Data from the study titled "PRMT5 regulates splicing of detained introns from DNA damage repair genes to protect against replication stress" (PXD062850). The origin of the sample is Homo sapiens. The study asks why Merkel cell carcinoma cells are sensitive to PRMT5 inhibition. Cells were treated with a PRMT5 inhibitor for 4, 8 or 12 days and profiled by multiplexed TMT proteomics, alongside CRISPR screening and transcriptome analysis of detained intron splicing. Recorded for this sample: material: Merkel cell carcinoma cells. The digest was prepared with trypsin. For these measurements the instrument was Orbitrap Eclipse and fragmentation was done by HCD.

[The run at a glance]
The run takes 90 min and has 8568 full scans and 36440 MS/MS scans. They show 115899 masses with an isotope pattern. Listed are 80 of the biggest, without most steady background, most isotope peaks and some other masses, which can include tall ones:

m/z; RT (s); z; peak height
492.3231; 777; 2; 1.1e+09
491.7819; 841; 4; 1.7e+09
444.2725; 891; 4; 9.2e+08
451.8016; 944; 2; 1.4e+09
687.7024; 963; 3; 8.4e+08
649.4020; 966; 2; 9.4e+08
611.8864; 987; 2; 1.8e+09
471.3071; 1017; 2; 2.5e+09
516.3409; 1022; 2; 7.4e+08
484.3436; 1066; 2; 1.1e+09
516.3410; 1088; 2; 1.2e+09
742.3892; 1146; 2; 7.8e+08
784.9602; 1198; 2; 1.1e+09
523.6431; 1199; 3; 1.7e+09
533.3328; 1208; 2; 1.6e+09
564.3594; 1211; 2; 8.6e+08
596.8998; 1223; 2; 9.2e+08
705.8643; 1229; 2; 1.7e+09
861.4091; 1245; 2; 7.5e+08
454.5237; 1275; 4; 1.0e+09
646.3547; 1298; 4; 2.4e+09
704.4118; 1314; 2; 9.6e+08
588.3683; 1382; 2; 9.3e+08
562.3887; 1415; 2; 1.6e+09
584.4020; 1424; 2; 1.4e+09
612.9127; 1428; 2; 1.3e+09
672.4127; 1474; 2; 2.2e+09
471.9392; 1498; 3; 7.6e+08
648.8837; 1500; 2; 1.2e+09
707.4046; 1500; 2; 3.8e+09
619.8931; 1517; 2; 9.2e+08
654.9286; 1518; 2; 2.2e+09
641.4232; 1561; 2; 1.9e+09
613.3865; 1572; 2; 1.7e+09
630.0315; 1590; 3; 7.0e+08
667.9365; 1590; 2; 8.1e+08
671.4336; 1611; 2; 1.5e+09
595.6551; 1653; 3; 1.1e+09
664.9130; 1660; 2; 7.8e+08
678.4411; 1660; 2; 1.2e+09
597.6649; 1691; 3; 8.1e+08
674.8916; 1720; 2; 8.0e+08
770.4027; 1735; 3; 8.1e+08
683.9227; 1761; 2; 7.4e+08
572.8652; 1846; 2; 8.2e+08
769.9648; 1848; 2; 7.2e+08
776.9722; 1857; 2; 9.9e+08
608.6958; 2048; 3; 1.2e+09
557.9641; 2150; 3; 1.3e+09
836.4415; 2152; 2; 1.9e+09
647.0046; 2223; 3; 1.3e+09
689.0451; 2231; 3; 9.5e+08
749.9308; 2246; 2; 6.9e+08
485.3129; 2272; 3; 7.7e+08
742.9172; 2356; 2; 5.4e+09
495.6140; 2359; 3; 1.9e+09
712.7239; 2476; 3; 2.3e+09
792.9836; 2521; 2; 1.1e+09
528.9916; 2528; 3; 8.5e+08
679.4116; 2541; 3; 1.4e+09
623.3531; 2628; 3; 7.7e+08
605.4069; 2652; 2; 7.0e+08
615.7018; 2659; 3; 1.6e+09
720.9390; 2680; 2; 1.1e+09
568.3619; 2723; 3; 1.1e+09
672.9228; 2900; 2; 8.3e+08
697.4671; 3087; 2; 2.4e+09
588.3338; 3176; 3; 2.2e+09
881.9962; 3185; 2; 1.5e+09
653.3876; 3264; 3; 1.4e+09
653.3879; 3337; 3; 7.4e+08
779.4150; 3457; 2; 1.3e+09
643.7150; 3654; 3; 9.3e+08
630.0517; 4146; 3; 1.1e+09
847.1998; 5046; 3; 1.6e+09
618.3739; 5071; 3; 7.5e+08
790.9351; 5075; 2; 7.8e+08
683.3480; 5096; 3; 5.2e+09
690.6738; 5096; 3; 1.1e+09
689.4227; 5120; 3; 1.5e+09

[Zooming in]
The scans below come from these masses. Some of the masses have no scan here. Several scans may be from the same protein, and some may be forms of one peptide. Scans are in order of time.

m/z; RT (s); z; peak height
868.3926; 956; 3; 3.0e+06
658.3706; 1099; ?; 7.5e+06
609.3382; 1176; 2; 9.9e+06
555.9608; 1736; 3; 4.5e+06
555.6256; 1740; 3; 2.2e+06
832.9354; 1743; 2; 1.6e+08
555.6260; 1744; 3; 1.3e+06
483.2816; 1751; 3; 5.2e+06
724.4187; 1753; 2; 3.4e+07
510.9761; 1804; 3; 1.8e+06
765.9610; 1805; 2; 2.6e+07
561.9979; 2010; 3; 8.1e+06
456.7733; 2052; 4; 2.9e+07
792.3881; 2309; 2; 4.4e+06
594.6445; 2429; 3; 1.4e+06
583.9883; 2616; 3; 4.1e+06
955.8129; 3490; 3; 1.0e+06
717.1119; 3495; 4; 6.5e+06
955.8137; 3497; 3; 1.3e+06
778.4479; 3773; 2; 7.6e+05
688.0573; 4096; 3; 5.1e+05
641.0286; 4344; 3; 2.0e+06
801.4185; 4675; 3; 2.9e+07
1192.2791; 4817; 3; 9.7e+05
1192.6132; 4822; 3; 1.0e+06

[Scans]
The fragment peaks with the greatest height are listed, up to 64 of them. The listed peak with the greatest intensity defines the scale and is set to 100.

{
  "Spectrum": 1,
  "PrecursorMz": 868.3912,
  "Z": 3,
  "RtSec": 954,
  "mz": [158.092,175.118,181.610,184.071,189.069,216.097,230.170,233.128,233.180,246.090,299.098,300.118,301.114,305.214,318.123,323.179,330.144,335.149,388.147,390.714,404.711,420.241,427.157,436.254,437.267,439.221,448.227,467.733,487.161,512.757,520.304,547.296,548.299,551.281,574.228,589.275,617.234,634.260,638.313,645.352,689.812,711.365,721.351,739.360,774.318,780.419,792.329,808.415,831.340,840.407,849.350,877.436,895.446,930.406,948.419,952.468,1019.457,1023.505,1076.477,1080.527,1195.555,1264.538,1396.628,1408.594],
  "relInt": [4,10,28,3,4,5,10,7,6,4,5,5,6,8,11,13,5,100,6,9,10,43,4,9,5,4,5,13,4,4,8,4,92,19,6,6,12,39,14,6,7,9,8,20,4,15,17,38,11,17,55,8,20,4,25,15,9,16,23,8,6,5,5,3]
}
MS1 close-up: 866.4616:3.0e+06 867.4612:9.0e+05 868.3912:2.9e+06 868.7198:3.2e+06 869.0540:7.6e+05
Identified fragments: y1 175.12, y2 335.15, y5 634.26, y7 792.33, y8 849.35, y9 948.42, y10 1019.46, y11 1076.48, y13 1264.54, y15 1408.59, b1 420.24, b2 548.30, b3 645.35, b4 808.42, b5 895.45, b6 952.47, b7 1023.51, b8 1080.53, b9 1195.56, b12 1396.63, y1-NH3 158.09, y2-NH3 318.12, y5-NH3 617.23, y7-H2O 774.32, y8-H2O 831.34, y9-H2O 930.41, b5-H2O 877.44, a2 520.30, a4 780.42, internal GM 189.07, internal SGA 216.10, internal GMG 246.09, internal PSD 300.12, internal GAGD 301.11, cleaved tag 305.21
Putative peptide: (tmtpro)-DQPYSGAGDGSGMGAVGGTPSDC(cam)R
How sure: fairly high, 90%
Other contenders: none
Protein: Tyrosine-protein kinase receptor TYRO3 (TYRO3, Q06418)

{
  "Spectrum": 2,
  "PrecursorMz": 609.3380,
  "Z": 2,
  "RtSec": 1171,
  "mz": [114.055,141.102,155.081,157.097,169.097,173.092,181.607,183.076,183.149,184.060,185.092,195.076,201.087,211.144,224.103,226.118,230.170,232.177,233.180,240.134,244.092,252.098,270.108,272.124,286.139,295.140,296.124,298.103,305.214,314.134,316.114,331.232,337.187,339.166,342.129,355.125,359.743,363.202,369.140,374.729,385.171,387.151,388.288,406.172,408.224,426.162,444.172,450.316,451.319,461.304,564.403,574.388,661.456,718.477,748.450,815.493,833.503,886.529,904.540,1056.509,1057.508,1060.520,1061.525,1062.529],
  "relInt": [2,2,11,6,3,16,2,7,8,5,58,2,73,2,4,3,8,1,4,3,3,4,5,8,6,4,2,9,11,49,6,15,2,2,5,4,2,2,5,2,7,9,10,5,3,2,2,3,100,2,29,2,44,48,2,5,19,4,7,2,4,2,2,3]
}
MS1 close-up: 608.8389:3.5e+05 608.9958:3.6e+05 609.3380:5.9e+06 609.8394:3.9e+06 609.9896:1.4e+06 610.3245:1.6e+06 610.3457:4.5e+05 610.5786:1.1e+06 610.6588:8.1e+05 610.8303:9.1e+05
Identified fragments: y1 451.32, y2 564.40, y3 661.46, y4 718.48, y4++ 359.74, y5 833.50, y6 904.54, b1 114.06, b2 185.09, b3 314.13, b4 385.17, y5-H2O 815.49, y6-H2O 886.53, b3-H2O 296.12, a2 157.10, a3 286.14, internal GP 155.08, internal AE-CO 173.09, internal AE-H2O 183.08, internal PL-CO 183.15, internal AE 201.09, internal PL 211.14, internal ADG 244.09, internal DGP 270.11, internal AEA 272.12, internal EAD-H2O 298.10, internal EAD 316.11, internal AEAD 387.15, cleaved tag 305.21
Putative peptide: (ac)-AAEADGPLK(tmtpro)
How sure: high, 99%
Other contenders: none
Protein: Mannose-P-dolichol utilization defect 1 protein (MPDU1, O75352)

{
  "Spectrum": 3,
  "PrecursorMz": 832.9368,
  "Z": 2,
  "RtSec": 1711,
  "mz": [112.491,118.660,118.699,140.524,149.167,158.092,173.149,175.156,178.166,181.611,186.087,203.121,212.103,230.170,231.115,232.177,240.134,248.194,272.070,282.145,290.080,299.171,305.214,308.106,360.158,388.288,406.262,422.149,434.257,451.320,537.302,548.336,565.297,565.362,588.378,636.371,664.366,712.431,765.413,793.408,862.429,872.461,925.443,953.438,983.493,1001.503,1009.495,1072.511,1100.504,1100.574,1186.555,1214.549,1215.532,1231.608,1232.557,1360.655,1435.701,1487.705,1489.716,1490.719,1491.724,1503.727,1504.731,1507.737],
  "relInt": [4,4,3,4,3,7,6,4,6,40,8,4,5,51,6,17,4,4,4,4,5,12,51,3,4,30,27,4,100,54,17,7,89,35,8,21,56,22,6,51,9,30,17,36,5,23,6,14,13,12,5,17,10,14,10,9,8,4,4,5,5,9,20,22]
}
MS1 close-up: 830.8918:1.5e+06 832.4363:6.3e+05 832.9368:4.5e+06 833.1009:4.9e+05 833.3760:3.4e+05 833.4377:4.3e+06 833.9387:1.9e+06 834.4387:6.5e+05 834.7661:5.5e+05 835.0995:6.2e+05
Identified fragments: y1 451.32, y2 565.36, y3 712.43, y4 872.46, y5 1001.50, y6 1100.57, y7 1231.61, b1 434.26, b2 565.30, b3 664.37, b4 793.41, b5 953.44, b6 1100.50, b7 1214.55, y2-NH3 548.34, y5-H2O 983.49, a1 406.26, a2 537.30, a3 636.37, a4 765.41, a5 925.44, a6 1072.51, a7 1186.56, internal MV-CO 203.12, internal MV 231.12, internal EC(cam)-H2O 272.07, internal EC(cam) 290.08, internal C(cam)F 308.11, internal MVE 360.16, internal C(cam)FN 422.15, cleaved tag 305.21
Putative peptide: (tmtpro)-EMVEC(cam)FNK(tmtpro)
How sure: high, 99%
Other contenders: none
Protein: Delta(3,5)-Delta(2,4)-dienoyl-CoA isomerase, mitochondrial (ECH1, Q13011)

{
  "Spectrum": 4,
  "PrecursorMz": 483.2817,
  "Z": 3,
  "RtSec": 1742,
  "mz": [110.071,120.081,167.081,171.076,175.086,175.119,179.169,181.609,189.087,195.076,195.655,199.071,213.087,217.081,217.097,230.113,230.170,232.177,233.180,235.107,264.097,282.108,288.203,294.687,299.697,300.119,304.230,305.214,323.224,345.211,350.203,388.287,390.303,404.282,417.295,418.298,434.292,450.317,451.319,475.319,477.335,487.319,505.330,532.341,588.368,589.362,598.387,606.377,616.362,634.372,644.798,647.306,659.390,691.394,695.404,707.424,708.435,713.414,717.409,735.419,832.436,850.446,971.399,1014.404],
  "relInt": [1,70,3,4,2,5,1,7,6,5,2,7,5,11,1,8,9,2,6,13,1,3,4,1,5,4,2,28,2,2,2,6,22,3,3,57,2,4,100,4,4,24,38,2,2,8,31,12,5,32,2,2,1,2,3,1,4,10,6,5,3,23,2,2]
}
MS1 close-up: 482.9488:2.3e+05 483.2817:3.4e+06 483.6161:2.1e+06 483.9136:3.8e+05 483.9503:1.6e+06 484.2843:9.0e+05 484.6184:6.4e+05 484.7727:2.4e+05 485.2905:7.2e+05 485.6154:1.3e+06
Identified fragments: y1 451.32, y2 598.39, y2++ 299.70, y3 713.41, b1 418.30, b2 505.33, b3 634.37, b4 735.42, b5 850.45, y1-NH3 434.29, y3-H2O 695.40, b2-H2O 487.32, b3-H2O 616.36, b4-H2O 717.41, b5-H2O 832.44, a1 390.30, a2 477.34, a3 606.38, a4 707.42, internal SE-CO 189.09, internal SE-H2O 199.07, internal SE 217.08, F immonium 120.08, cleaved tag 305.21
Putative peptide: (tmtpro)-LSETDFK(tmtpro)
How sure: high, 98%
Other contenders: none
Protein: Pre-mRNA-splicing regulator WTAP (WTAP, Q15007)

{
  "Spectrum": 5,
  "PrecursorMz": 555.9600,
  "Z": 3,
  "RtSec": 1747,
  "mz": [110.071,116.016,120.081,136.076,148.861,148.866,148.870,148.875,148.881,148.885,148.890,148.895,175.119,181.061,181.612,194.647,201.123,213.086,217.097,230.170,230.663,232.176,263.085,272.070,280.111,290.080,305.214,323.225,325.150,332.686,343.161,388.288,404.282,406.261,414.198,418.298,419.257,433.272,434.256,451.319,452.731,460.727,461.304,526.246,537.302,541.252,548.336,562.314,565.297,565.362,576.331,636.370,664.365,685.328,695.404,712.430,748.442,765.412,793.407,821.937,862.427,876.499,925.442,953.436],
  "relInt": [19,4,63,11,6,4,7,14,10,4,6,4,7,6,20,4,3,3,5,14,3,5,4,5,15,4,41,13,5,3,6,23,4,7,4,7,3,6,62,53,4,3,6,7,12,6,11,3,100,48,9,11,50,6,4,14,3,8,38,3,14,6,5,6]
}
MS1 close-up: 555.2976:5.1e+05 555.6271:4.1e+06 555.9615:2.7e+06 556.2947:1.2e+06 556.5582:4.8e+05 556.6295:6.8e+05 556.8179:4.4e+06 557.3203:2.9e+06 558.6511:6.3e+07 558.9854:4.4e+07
Identified fragments: y1 451.32, y2 565.36, y3 712.43, b1 434.26, b2 565.30, b3 664.37, b4 793.41, b5 953.44, y2-NH3 548.34, y3-NH3 695.40, a1 406.26, a2 537.30, a3 636.37, a4 765.41, a5 925.44, internal EC(cam)-H2O 272.07, internal EC(cam) 290.08, F immonium 120.08, cleaved tag 305.21
Putative peptide: (tmtpro)-EMVEC(cam)FNK(tmtpro) as its M+1 isotope
How sure: high, 99%
Other contenders: none
Protein: Delta(3,5)-Delta(2,4)-dienoyl-CoA isomerase, mitochondrial (ECH1, Q13011)

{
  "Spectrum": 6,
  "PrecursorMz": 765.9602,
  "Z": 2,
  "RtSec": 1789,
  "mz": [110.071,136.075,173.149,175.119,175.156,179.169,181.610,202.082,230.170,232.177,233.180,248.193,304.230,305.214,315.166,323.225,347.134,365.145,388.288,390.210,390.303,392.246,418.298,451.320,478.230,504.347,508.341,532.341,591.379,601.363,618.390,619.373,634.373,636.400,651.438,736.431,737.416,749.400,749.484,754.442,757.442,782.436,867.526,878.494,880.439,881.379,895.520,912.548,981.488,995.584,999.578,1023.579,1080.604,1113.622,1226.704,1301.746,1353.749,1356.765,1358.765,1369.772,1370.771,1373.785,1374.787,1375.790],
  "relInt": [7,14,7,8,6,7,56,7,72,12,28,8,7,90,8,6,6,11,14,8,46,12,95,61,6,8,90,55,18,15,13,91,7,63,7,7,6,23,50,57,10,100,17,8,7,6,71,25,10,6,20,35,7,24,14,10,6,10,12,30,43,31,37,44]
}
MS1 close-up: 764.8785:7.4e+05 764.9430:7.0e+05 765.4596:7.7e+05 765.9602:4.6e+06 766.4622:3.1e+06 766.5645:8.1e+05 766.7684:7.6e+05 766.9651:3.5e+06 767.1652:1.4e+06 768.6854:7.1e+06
Identified fragments: y1 451.32, y2 508.34, y3 636.40, y4 749.48, y5 912.55, y6 999.58, y7 1113.62, b1 418.30, b2 532.34, b3 619.37, b4 782.44, b5 895.52, b6 1023.58, b7 1080.60, y3-H2O 618.39, b3-H2O 601.36, b5-NH3 878.49, a1 390.30, a2 504.35, a3 591.38, a4 754.44, a5 867.53, a6 995.58, parent-NH3++ 757.44, internal NS 202.08, internal NSY-H2O 347.13, internal NSY 365.15, internal NSYI 478.23, Y immonium 136.08, cleaved tag 305.21
Putative peptide: (tmtpro)-LNSYIQGK(tmtpro)
How sure: high, 99%
Other contenders: none
Protein: Heme-binding protein 2 (HEBP2, Q9Y5Z4)

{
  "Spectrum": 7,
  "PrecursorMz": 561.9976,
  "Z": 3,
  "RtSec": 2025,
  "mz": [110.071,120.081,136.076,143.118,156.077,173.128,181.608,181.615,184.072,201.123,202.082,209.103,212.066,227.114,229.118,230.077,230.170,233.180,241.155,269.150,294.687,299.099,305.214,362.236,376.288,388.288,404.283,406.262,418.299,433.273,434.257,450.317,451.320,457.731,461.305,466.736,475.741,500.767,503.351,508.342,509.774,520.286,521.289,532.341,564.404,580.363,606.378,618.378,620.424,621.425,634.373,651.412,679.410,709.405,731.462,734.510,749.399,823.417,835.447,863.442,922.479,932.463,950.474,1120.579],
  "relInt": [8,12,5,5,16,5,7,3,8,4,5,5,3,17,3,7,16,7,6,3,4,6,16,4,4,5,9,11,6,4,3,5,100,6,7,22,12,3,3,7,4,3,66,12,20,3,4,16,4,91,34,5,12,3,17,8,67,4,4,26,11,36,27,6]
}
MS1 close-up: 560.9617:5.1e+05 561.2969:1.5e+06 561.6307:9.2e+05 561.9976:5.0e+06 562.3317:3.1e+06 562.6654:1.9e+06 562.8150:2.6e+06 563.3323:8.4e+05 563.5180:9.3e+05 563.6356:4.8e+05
Identified fragments: y1 451.32, y2 564.40, y3 621.43, y4 734.51, b1 406.26, b2 521.29, b3 634.37, b4 749.40, b5 863.44, b6 950.47, b8 1120.58, b6-H2O 932.46, a3 606.38, a5 835.45, a6 922.48, internal SI-CO 173.13, internal NS-H2O 184.07, internal SI 201.12, internal NS 202.08, internal DL 229.12, internal DN 230.08, cleaved tag 305.21
Putative peptide: (tmtpro)-TDLDNSIGIK(tmtpro)
How sure: high, 99%
Other contenders: none
Protein: ESF1 homolog (ESF1, Q9H501)

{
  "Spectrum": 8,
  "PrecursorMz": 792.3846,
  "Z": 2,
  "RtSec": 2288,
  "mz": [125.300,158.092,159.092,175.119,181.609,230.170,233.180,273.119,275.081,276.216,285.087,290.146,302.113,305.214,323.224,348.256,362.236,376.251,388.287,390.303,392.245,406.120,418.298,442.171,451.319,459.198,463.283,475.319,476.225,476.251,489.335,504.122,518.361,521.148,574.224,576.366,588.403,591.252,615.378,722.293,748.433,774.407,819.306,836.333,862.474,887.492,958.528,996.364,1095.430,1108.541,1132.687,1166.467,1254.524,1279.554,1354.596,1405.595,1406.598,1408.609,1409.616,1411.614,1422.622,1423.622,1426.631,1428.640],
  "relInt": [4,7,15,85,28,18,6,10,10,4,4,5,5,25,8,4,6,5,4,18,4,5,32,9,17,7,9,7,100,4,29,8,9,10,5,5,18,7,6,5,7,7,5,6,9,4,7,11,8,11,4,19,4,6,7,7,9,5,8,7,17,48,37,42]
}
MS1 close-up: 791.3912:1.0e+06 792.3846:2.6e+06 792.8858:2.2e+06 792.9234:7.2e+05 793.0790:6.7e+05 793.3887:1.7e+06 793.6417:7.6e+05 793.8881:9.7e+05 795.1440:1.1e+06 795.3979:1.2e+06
Identified fragments: y1 175.12, y2 290.15, y3 476.23, y4 591.25, y5 722.29, y6 836.33, y7 996.36, y8 1095.43, y9 1166.47, b1 418.30, b2 489.34, b3 588.40, b4 748.43, b5 862.47, b7 1108.54, y1-NH3 158.09, y2-NH3 273.12, y3-NH3 459.20, y4-NH3 574.22, y6-NH3 819.31, a1 390.30, internal C(cam)N 275.08, internal DW 302.11, internal C(cam)NM 406.12, internal C(cam)NMD 521.15, W immonium 159.09, cleaved tag 305.21
Putative peptide: (tmtpro)-LAVC(cam)NMDWDR
How sure: high, 99%
Other contenders: none
Protein: ESF1 homolog (ESF1, Q9H501)

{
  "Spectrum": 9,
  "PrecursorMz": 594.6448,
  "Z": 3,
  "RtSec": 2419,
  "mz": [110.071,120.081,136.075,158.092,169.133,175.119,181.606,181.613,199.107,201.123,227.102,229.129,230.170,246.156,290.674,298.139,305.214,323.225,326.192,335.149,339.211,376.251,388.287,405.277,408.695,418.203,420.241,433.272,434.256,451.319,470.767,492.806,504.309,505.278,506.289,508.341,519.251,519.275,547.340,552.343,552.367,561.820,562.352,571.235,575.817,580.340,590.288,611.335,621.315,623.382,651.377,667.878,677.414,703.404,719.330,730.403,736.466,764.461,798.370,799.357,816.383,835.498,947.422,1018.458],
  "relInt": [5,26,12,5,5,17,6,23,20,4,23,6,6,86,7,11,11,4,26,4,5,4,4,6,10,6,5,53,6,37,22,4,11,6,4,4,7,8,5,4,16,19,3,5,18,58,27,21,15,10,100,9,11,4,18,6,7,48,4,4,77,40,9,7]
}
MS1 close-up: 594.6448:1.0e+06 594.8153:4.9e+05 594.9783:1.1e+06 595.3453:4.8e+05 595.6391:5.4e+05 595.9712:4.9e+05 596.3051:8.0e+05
Identified fragments: y1 175.12, y2 246.16, y4 418.20, y5 519.25, y6 590.29, y7 719.33, y8 816.38, y8++ 408.70, y9 947.42, y10 1018.46, b1 433.27, b2 580.34, b3 651.38, b4 764.46, b5 835.50, y1-NH3 158.09, y2-NH3 229.13, y8-H2O 798.37, y8-NH3 799.36, a1 405.28, a2 552.34, a3 623.38, a4 736.47, internal PE-CO 199.11, internal PE 227.10, internal PEA 298.14, internal PEATGD 571.24, F immonium 120.08, cleaved tag 305.21
Putative peptide: (tmtpro)-QFALAMPEATGDAR
How sure: high, 99%
Other contenders: none
Protein: Probable cysteine--tRNA ligase, mitochondrial (CARS2, Q9HA77)

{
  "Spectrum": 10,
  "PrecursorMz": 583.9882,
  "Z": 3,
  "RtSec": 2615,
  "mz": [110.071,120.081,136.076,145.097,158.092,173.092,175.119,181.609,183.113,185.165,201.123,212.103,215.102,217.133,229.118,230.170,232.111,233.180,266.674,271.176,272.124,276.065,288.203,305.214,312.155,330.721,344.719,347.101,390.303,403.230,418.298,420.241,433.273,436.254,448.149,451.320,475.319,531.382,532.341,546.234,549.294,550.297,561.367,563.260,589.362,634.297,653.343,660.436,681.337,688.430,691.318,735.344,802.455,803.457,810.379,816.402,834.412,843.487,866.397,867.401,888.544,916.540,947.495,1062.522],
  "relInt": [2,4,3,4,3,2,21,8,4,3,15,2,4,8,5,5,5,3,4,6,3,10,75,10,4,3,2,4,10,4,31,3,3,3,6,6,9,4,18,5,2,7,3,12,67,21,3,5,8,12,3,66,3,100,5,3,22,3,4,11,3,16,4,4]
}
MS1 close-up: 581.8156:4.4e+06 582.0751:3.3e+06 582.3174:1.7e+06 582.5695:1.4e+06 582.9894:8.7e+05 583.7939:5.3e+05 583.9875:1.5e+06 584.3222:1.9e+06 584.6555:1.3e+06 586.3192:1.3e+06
Identified fragments: y1 175.12, y2 288.20, y3 403.23, y4 563.26, y5 634.30, y6 735.34, y7 834.41, y8 947.50, y9 1062.52, b1 418.30, b2 475.32, b3 532.34, b4 589.36, b5 688.43, b6 803.46, b7 916.54, y1-NH3 158.09, y2-NH3 271.18, y4-NH3 546.23, y7-H2O 816.40, a1 390.30, a4 561.37, a5 660.44, a7 888.54, internal TA-CO 145.10, internal TA 173.09, internal VT-H2O 183.11, internal VT 201.12, internal VD 215.10, internal DL 229.12, internal GVD 272.12, internal C(cam)D 276.07, internal AC(cam)D 347.10, internal TAC(cam)D 448.15, cleaved tag 305.21
Putative peptide: (tmtpro)-IGGGVDLVTAC(cam)DIR
How sure: high, 99%
Other contenders: none
Protein: Delta(3,5)-Delta(2,4)-dienoyl-CoA isomerase, mitochondrial (ECH1, Q13011)

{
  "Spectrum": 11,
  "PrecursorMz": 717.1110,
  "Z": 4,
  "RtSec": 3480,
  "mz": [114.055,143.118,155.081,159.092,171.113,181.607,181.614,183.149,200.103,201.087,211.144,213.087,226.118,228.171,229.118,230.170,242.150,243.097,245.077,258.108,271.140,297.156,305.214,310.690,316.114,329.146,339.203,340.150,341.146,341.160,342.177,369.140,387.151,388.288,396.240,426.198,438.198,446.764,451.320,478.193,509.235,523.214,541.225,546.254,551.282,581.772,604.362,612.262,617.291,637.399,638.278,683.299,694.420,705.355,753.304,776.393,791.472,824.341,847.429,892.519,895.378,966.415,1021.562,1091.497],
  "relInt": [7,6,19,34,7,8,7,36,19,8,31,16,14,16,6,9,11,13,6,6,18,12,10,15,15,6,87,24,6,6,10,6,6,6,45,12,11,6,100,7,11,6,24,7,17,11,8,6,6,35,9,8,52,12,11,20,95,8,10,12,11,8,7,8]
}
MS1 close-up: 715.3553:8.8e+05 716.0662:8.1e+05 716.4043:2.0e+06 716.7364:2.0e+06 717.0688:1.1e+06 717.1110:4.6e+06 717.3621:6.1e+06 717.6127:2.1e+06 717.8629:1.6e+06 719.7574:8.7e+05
Identified fragments: y1 451.32, y2 637.40, y3 694.42, y4 791.47, y4++ 396.24, y5 892.52, y5++ 446.76, y6 1021.56, b1 114.06, b2 243.10, b3 340.15, y2-NH3++ 310.69, y3-NH3++ 339.20, internal AV-CO 143.12, internal PG 155.08, internal AV 171.11, internal PL-CO 183.15, internal AQ 200.10, internal AE 201.09, internal PL 211.14, internal PD 213.09, internal QP 226.12, internal VE 229.12, internal LQ 242.15, internal ED 245.08, internal DAA 258.11, internal AAQ 271.14, internal PGAA 297.16, internal AED 316.11, internal GAAE 329.15, internal QPD 341.15, internal PGW 341.16, internal AAAQ 342.18, internal AAED 387.15, internal PGAAE 426.20, internal QPDP 438.20, internal PDPGAA 509.24, internal PGAAED 541.23, internal PLQPD 551.28, W immonium 159.09, cleaved tag 305.21
Putative peptide: (ac)-AEPLQPDPGAAEDAAAQAVETPGWK(tmtpro)
How sure: fairly high, 90%
Other contenders: none
Protein: Heme-binding protein 2 (HEBP2, Q9Y5Z4)

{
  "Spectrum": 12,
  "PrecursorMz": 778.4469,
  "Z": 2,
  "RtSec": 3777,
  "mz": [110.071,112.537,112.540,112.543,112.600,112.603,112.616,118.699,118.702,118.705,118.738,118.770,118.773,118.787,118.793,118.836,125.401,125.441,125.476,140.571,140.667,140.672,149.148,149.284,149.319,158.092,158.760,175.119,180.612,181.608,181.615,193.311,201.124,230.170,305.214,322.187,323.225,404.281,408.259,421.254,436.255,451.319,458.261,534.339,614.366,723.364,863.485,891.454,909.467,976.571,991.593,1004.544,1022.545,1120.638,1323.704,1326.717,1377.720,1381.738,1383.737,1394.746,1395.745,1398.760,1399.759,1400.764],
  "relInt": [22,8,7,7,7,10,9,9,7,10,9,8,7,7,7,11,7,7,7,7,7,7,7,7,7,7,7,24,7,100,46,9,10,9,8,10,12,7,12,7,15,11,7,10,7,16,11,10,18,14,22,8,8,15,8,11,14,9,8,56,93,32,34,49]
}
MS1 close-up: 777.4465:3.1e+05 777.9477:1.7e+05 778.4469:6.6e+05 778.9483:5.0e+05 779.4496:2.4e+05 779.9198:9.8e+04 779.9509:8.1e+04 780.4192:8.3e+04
Identified fragments: y1 175.12, y2 322.19, y3 421.25, y4 534.34, y9 991.59, y10 1120.64, b1 436.26, b4 723.36, b6 909.47, b7 1022.55, y1-NH3 158.09, b6-H2O 891.45, b7-H2O 1004.54, a1 408.26, cleaved tag 305.21
Putative peptide: (tmtpro)-MEGTVSLLVFR
How sure: high, 99%
Other contenders: none
Protein: Partitioning defective 3 homolog (PARD3, Q8TEW0)

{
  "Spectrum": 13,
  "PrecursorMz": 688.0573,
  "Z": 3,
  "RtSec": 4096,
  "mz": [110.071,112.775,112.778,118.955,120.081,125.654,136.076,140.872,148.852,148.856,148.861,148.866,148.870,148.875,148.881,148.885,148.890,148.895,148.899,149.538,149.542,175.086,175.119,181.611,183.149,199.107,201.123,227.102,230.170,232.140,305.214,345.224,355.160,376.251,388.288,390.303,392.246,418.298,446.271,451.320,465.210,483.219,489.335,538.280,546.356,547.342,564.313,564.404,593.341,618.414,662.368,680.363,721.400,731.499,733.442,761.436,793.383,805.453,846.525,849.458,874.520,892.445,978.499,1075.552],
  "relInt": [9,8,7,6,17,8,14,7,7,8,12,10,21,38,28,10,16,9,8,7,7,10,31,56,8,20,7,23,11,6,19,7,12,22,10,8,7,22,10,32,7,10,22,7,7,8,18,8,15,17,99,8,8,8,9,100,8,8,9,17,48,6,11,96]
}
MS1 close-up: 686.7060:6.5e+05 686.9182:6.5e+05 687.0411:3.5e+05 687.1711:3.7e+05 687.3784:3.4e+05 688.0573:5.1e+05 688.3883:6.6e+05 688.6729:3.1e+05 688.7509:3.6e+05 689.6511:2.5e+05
Identified fragments: y1 175.12, y2 232.14, y3 345.22, y4 446.27, y5 593.34, y6 721.40, y7 849.46, y8 978.50, y9 1075.55, y9++ 538.28, b1 418.30, b2 547.34, b3 662.37, b4 761.44, b5 874.52, a1 390.30, a4 733.44, a5 846.53, internal PE-CO 199.11, internal PE 227.10, internal PEQ 355.16, internal PEQQ 483.22, F immonium 120.08, cleaved tag 305.21
Putative peptide: (tmtpro)-LEDVLIPEQQFTLGR
How sure: high, 99%
Other contenders: none
Protein: Tyrosine-protein kinase receptor TYRO3 (TYRO3, Q06418)

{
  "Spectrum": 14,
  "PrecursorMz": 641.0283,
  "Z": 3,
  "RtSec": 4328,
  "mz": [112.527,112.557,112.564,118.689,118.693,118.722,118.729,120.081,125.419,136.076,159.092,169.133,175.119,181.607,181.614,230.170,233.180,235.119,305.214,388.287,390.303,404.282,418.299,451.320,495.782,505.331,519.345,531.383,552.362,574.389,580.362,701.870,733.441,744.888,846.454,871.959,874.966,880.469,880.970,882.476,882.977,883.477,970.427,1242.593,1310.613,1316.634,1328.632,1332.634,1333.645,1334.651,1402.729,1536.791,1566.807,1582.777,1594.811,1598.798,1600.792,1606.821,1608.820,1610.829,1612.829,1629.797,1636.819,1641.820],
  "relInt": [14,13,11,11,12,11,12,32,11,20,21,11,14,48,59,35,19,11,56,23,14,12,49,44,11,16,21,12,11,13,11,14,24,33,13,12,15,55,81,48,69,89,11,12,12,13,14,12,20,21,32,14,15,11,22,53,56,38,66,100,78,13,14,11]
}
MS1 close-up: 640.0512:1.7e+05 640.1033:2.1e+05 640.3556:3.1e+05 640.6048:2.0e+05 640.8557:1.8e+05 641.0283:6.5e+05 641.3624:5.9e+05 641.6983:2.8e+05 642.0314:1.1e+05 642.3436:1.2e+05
Identified fragments: y1 451.32, y2 580.36, y8 1402.73, y8++ 701.87, b1 418.30, b2 519.35, a1 390.30, F immonium 120.08, W immonium 159.09, cleaved tag 305.21
Putative peptide: (tmtpro)-LTPWEQFLEK(tmtpro) with a sodium ion in place of a proton (+21.982 Da) (unlocalised)
How sure: very low, 30%
Other contenders: none
Protein: ESF1 homolog (ESF1, Q9H501), if the peptide is right

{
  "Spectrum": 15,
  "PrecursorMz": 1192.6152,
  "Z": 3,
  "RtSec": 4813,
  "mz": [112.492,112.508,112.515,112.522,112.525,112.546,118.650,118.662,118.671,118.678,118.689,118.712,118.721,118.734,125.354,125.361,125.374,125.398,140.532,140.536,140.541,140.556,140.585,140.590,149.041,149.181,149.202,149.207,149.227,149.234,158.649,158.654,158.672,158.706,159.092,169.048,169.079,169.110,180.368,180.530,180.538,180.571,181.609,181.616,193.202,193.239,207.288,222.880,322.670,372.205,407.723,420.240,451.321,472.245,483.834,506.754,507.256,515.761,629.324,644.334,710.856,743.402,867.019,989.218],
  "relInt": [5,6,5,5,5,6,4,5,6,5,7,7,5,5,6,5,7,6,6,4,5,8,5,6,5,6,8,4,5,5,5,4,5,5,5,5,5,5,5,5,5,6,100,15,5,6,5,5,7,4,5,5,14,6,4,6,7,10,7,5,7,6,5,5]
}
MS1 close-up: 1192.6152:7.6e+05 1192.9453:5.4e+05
Identified fragments: y1 451.32, b1 420.24, b3 644.33, b3++ 322.67, b4 743.40, b4++ 372.21, b5++ 407.72, b6++ 472.25, b7++ 515.76, b9++ 629.32, b10++ 710.86, b7-H2O++ 506.75, W immonium 159.09, b7-H2O++ iso1 507.26
Putative peptide: (tmtpro)-DHSVAESLNYVASWNMSMLQTQDLVK(tmtpro) as its M+1 isotope
How sure: medium, 80%
Other contenders: none
Protein: Delta(3,5)-Delta(2,4)-dienoyl-CoA isomerase, mitochondrial (ECH1, Q13011), if the peptide is right

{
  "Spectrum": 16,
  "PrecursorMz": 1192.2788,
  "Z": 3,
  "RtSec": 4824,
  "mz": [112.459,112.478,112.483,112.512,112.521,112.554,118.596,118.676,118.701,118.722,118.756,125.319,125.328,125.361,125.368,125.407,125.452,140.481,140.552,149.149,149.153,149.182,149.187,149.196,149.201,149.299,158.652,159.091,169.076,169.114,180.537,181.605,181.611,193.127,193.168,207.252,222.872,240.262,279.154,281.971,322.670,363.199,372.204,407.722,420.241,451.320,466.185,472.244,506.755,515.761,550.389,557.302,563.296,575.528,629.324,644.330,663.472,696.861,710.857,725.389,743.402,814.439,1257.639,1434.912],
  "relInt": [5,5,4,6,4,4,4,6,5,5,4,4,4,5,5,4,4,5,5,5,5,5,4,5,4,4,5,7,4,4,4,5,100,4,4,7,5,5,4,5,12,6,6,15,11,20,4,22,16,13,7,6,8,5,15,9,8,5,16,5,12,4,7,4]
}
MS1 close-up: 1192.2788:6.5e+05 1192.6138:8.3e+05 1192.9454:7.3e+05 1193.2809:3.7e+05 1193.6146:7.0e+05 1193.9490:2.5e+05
Identified fragments: y1 451.32, y2 550.39, y3 663.47, b1 420.24, b2 557.30, b2++ 279.15, b3 644.33, b3++ 322.67, b4 743.40, b4++ 372.20, b5 814.44, b5++ 407.72, b6++ 472.24, b7++ 515.76, b9 1257.64, b9++ 629.32, b10++ 710.86, b4-H2O 725.39, b4-H2O++ 363.20, b7-H2O++ 506.76, b8-H2O++ 563.30, W immonium 159.09
Putative peptide: (tmtpro)-DHSVAESLNYVASWNMSMLQTQDLVK(tmtpro)
How sure: fairly high, 90%
Other contenders: none
Protein: Delta(3,5)-Delta(2,4)-dienoyl-CoA isomerase, mitochondrial (ECH1, Q13011)

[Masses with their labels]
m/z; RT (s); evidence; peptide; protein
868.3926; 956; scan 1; (tmtpro)-DQPYSGAGDGSGMGAVGGTPSDC(cam)R; TYRO3
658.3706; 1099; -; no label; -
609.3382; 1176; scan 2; (ac)-AAEADGPLK(tmtpro); MPDU1
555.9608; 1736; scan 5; (tmtpro)-EMVEC(cam)FNK(tmtpro) as its M+1 isotope; ECH1
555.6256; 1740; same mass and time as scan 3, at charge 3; (tmtpro)-EMVEC(cam)FNK(tmtpro); ECH1
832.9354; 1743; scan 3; (tmtpro)-EMVEC(cam)FNK(tmtpro); ECH1
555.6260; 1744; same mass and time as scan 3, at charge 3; (tmtpro)-EMVEC(cam)FNK(tmtpro); ECH1
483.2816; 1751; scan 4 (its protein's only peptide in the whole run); (tmtpro)-LSETDFK(tmtpro); WTAP (rests on one peptide)
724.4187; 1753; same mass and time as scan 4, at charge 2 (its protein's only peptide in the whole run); (tmtpro)-LSETDFK(tmtpro); WTAP (rests on one peptide)
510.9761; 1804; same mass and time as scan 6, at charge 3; (tmtpro)-LNSYIQGK(tmtpro); HEBP2
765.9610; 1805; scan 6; (tmtpro)-LNSYIQGK(tmtpro); HEBP2
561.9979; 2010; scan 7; (tmtpro)-TDLDNSIGIK(tmtpro); ESF1
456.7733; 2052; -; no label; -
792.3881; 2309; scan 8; (tmtpro)-LAVC(cam)NMDWDR; ESF1
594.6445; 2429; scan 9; (tmtpro)-QFALAMPEATGDAR; CARS2
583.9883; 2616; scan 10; (tmtpro)-IGGGVDLVTAC(cam)DIR; ECH1
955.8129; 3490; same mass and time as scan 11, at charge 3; (ac)-AEPLQPDPGAAEDAAAQAVETPGWK(tmtpro); HEBP2
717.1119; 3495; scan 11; (ac)-AEPLQPDPGAAEDAAAQAVETPGWK(tmtpro); HEBP2
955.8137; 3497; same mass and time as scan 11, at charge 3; (ac)-AEPLQPDPGAAEDAAAQAVETPGWK(tmtpro); HEBP2
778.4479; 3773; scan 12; (tmtpro)-MEGTVSLLVFR; PARD3
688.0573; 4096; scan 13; (tmtpro)-LEDVLIPEQQFTLGR; TYRO3
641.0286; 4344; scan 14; (tmtpro)-LTPWEQFLEK(tmtpro), carrying a sodium ion in place of a proton (+21.982 Da) at an undetermined site (only a guess); ESF1, if the peptide is right
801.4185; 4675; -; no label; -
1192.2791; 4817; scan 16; (tmtpro)-DHSVAESLNYVASWNMSMLQTQDLVK(tmtpro); ECH1
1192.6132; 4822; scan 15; (tmtpro)-DHSVAESLNYVASWNMSMLQTQDLVK(tmtpro) as its M+1 isotope (uncertain); ECH1, if the peptide is right

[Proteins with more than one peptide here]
- Scans 1 and 13: 2 peptides of Tyrosine-protein kinase receptor TYRO3 (TYRO3, Q06418). These scans cover residues 508-522 and 825-848 of its 890 residues.
- Scans 3, 5, 10 and 16: 3 peptides of Delta(3,5)-Delta(2,4)-dienoyl-CoA isomerase, mitochondrial (ECH1, Q13011). These scans cover residues 88-95, 172-185 and 284-309 of its 328 residues. Scan 15 may belong here too.
- Scans 6 and 11: 2 peptides of Heme-binding protein 2 (HEBP2, Q9Y5Z4). These scans cover residues 2-26 and 69-76 of its 205 residues.
- Scans 7 and 8: 2 peptides of ESF1 homolog (ESF1, Q9H501). These scans cover residues 129-138 and 350-359 of its 851 residues. Scan 14 may belong here too.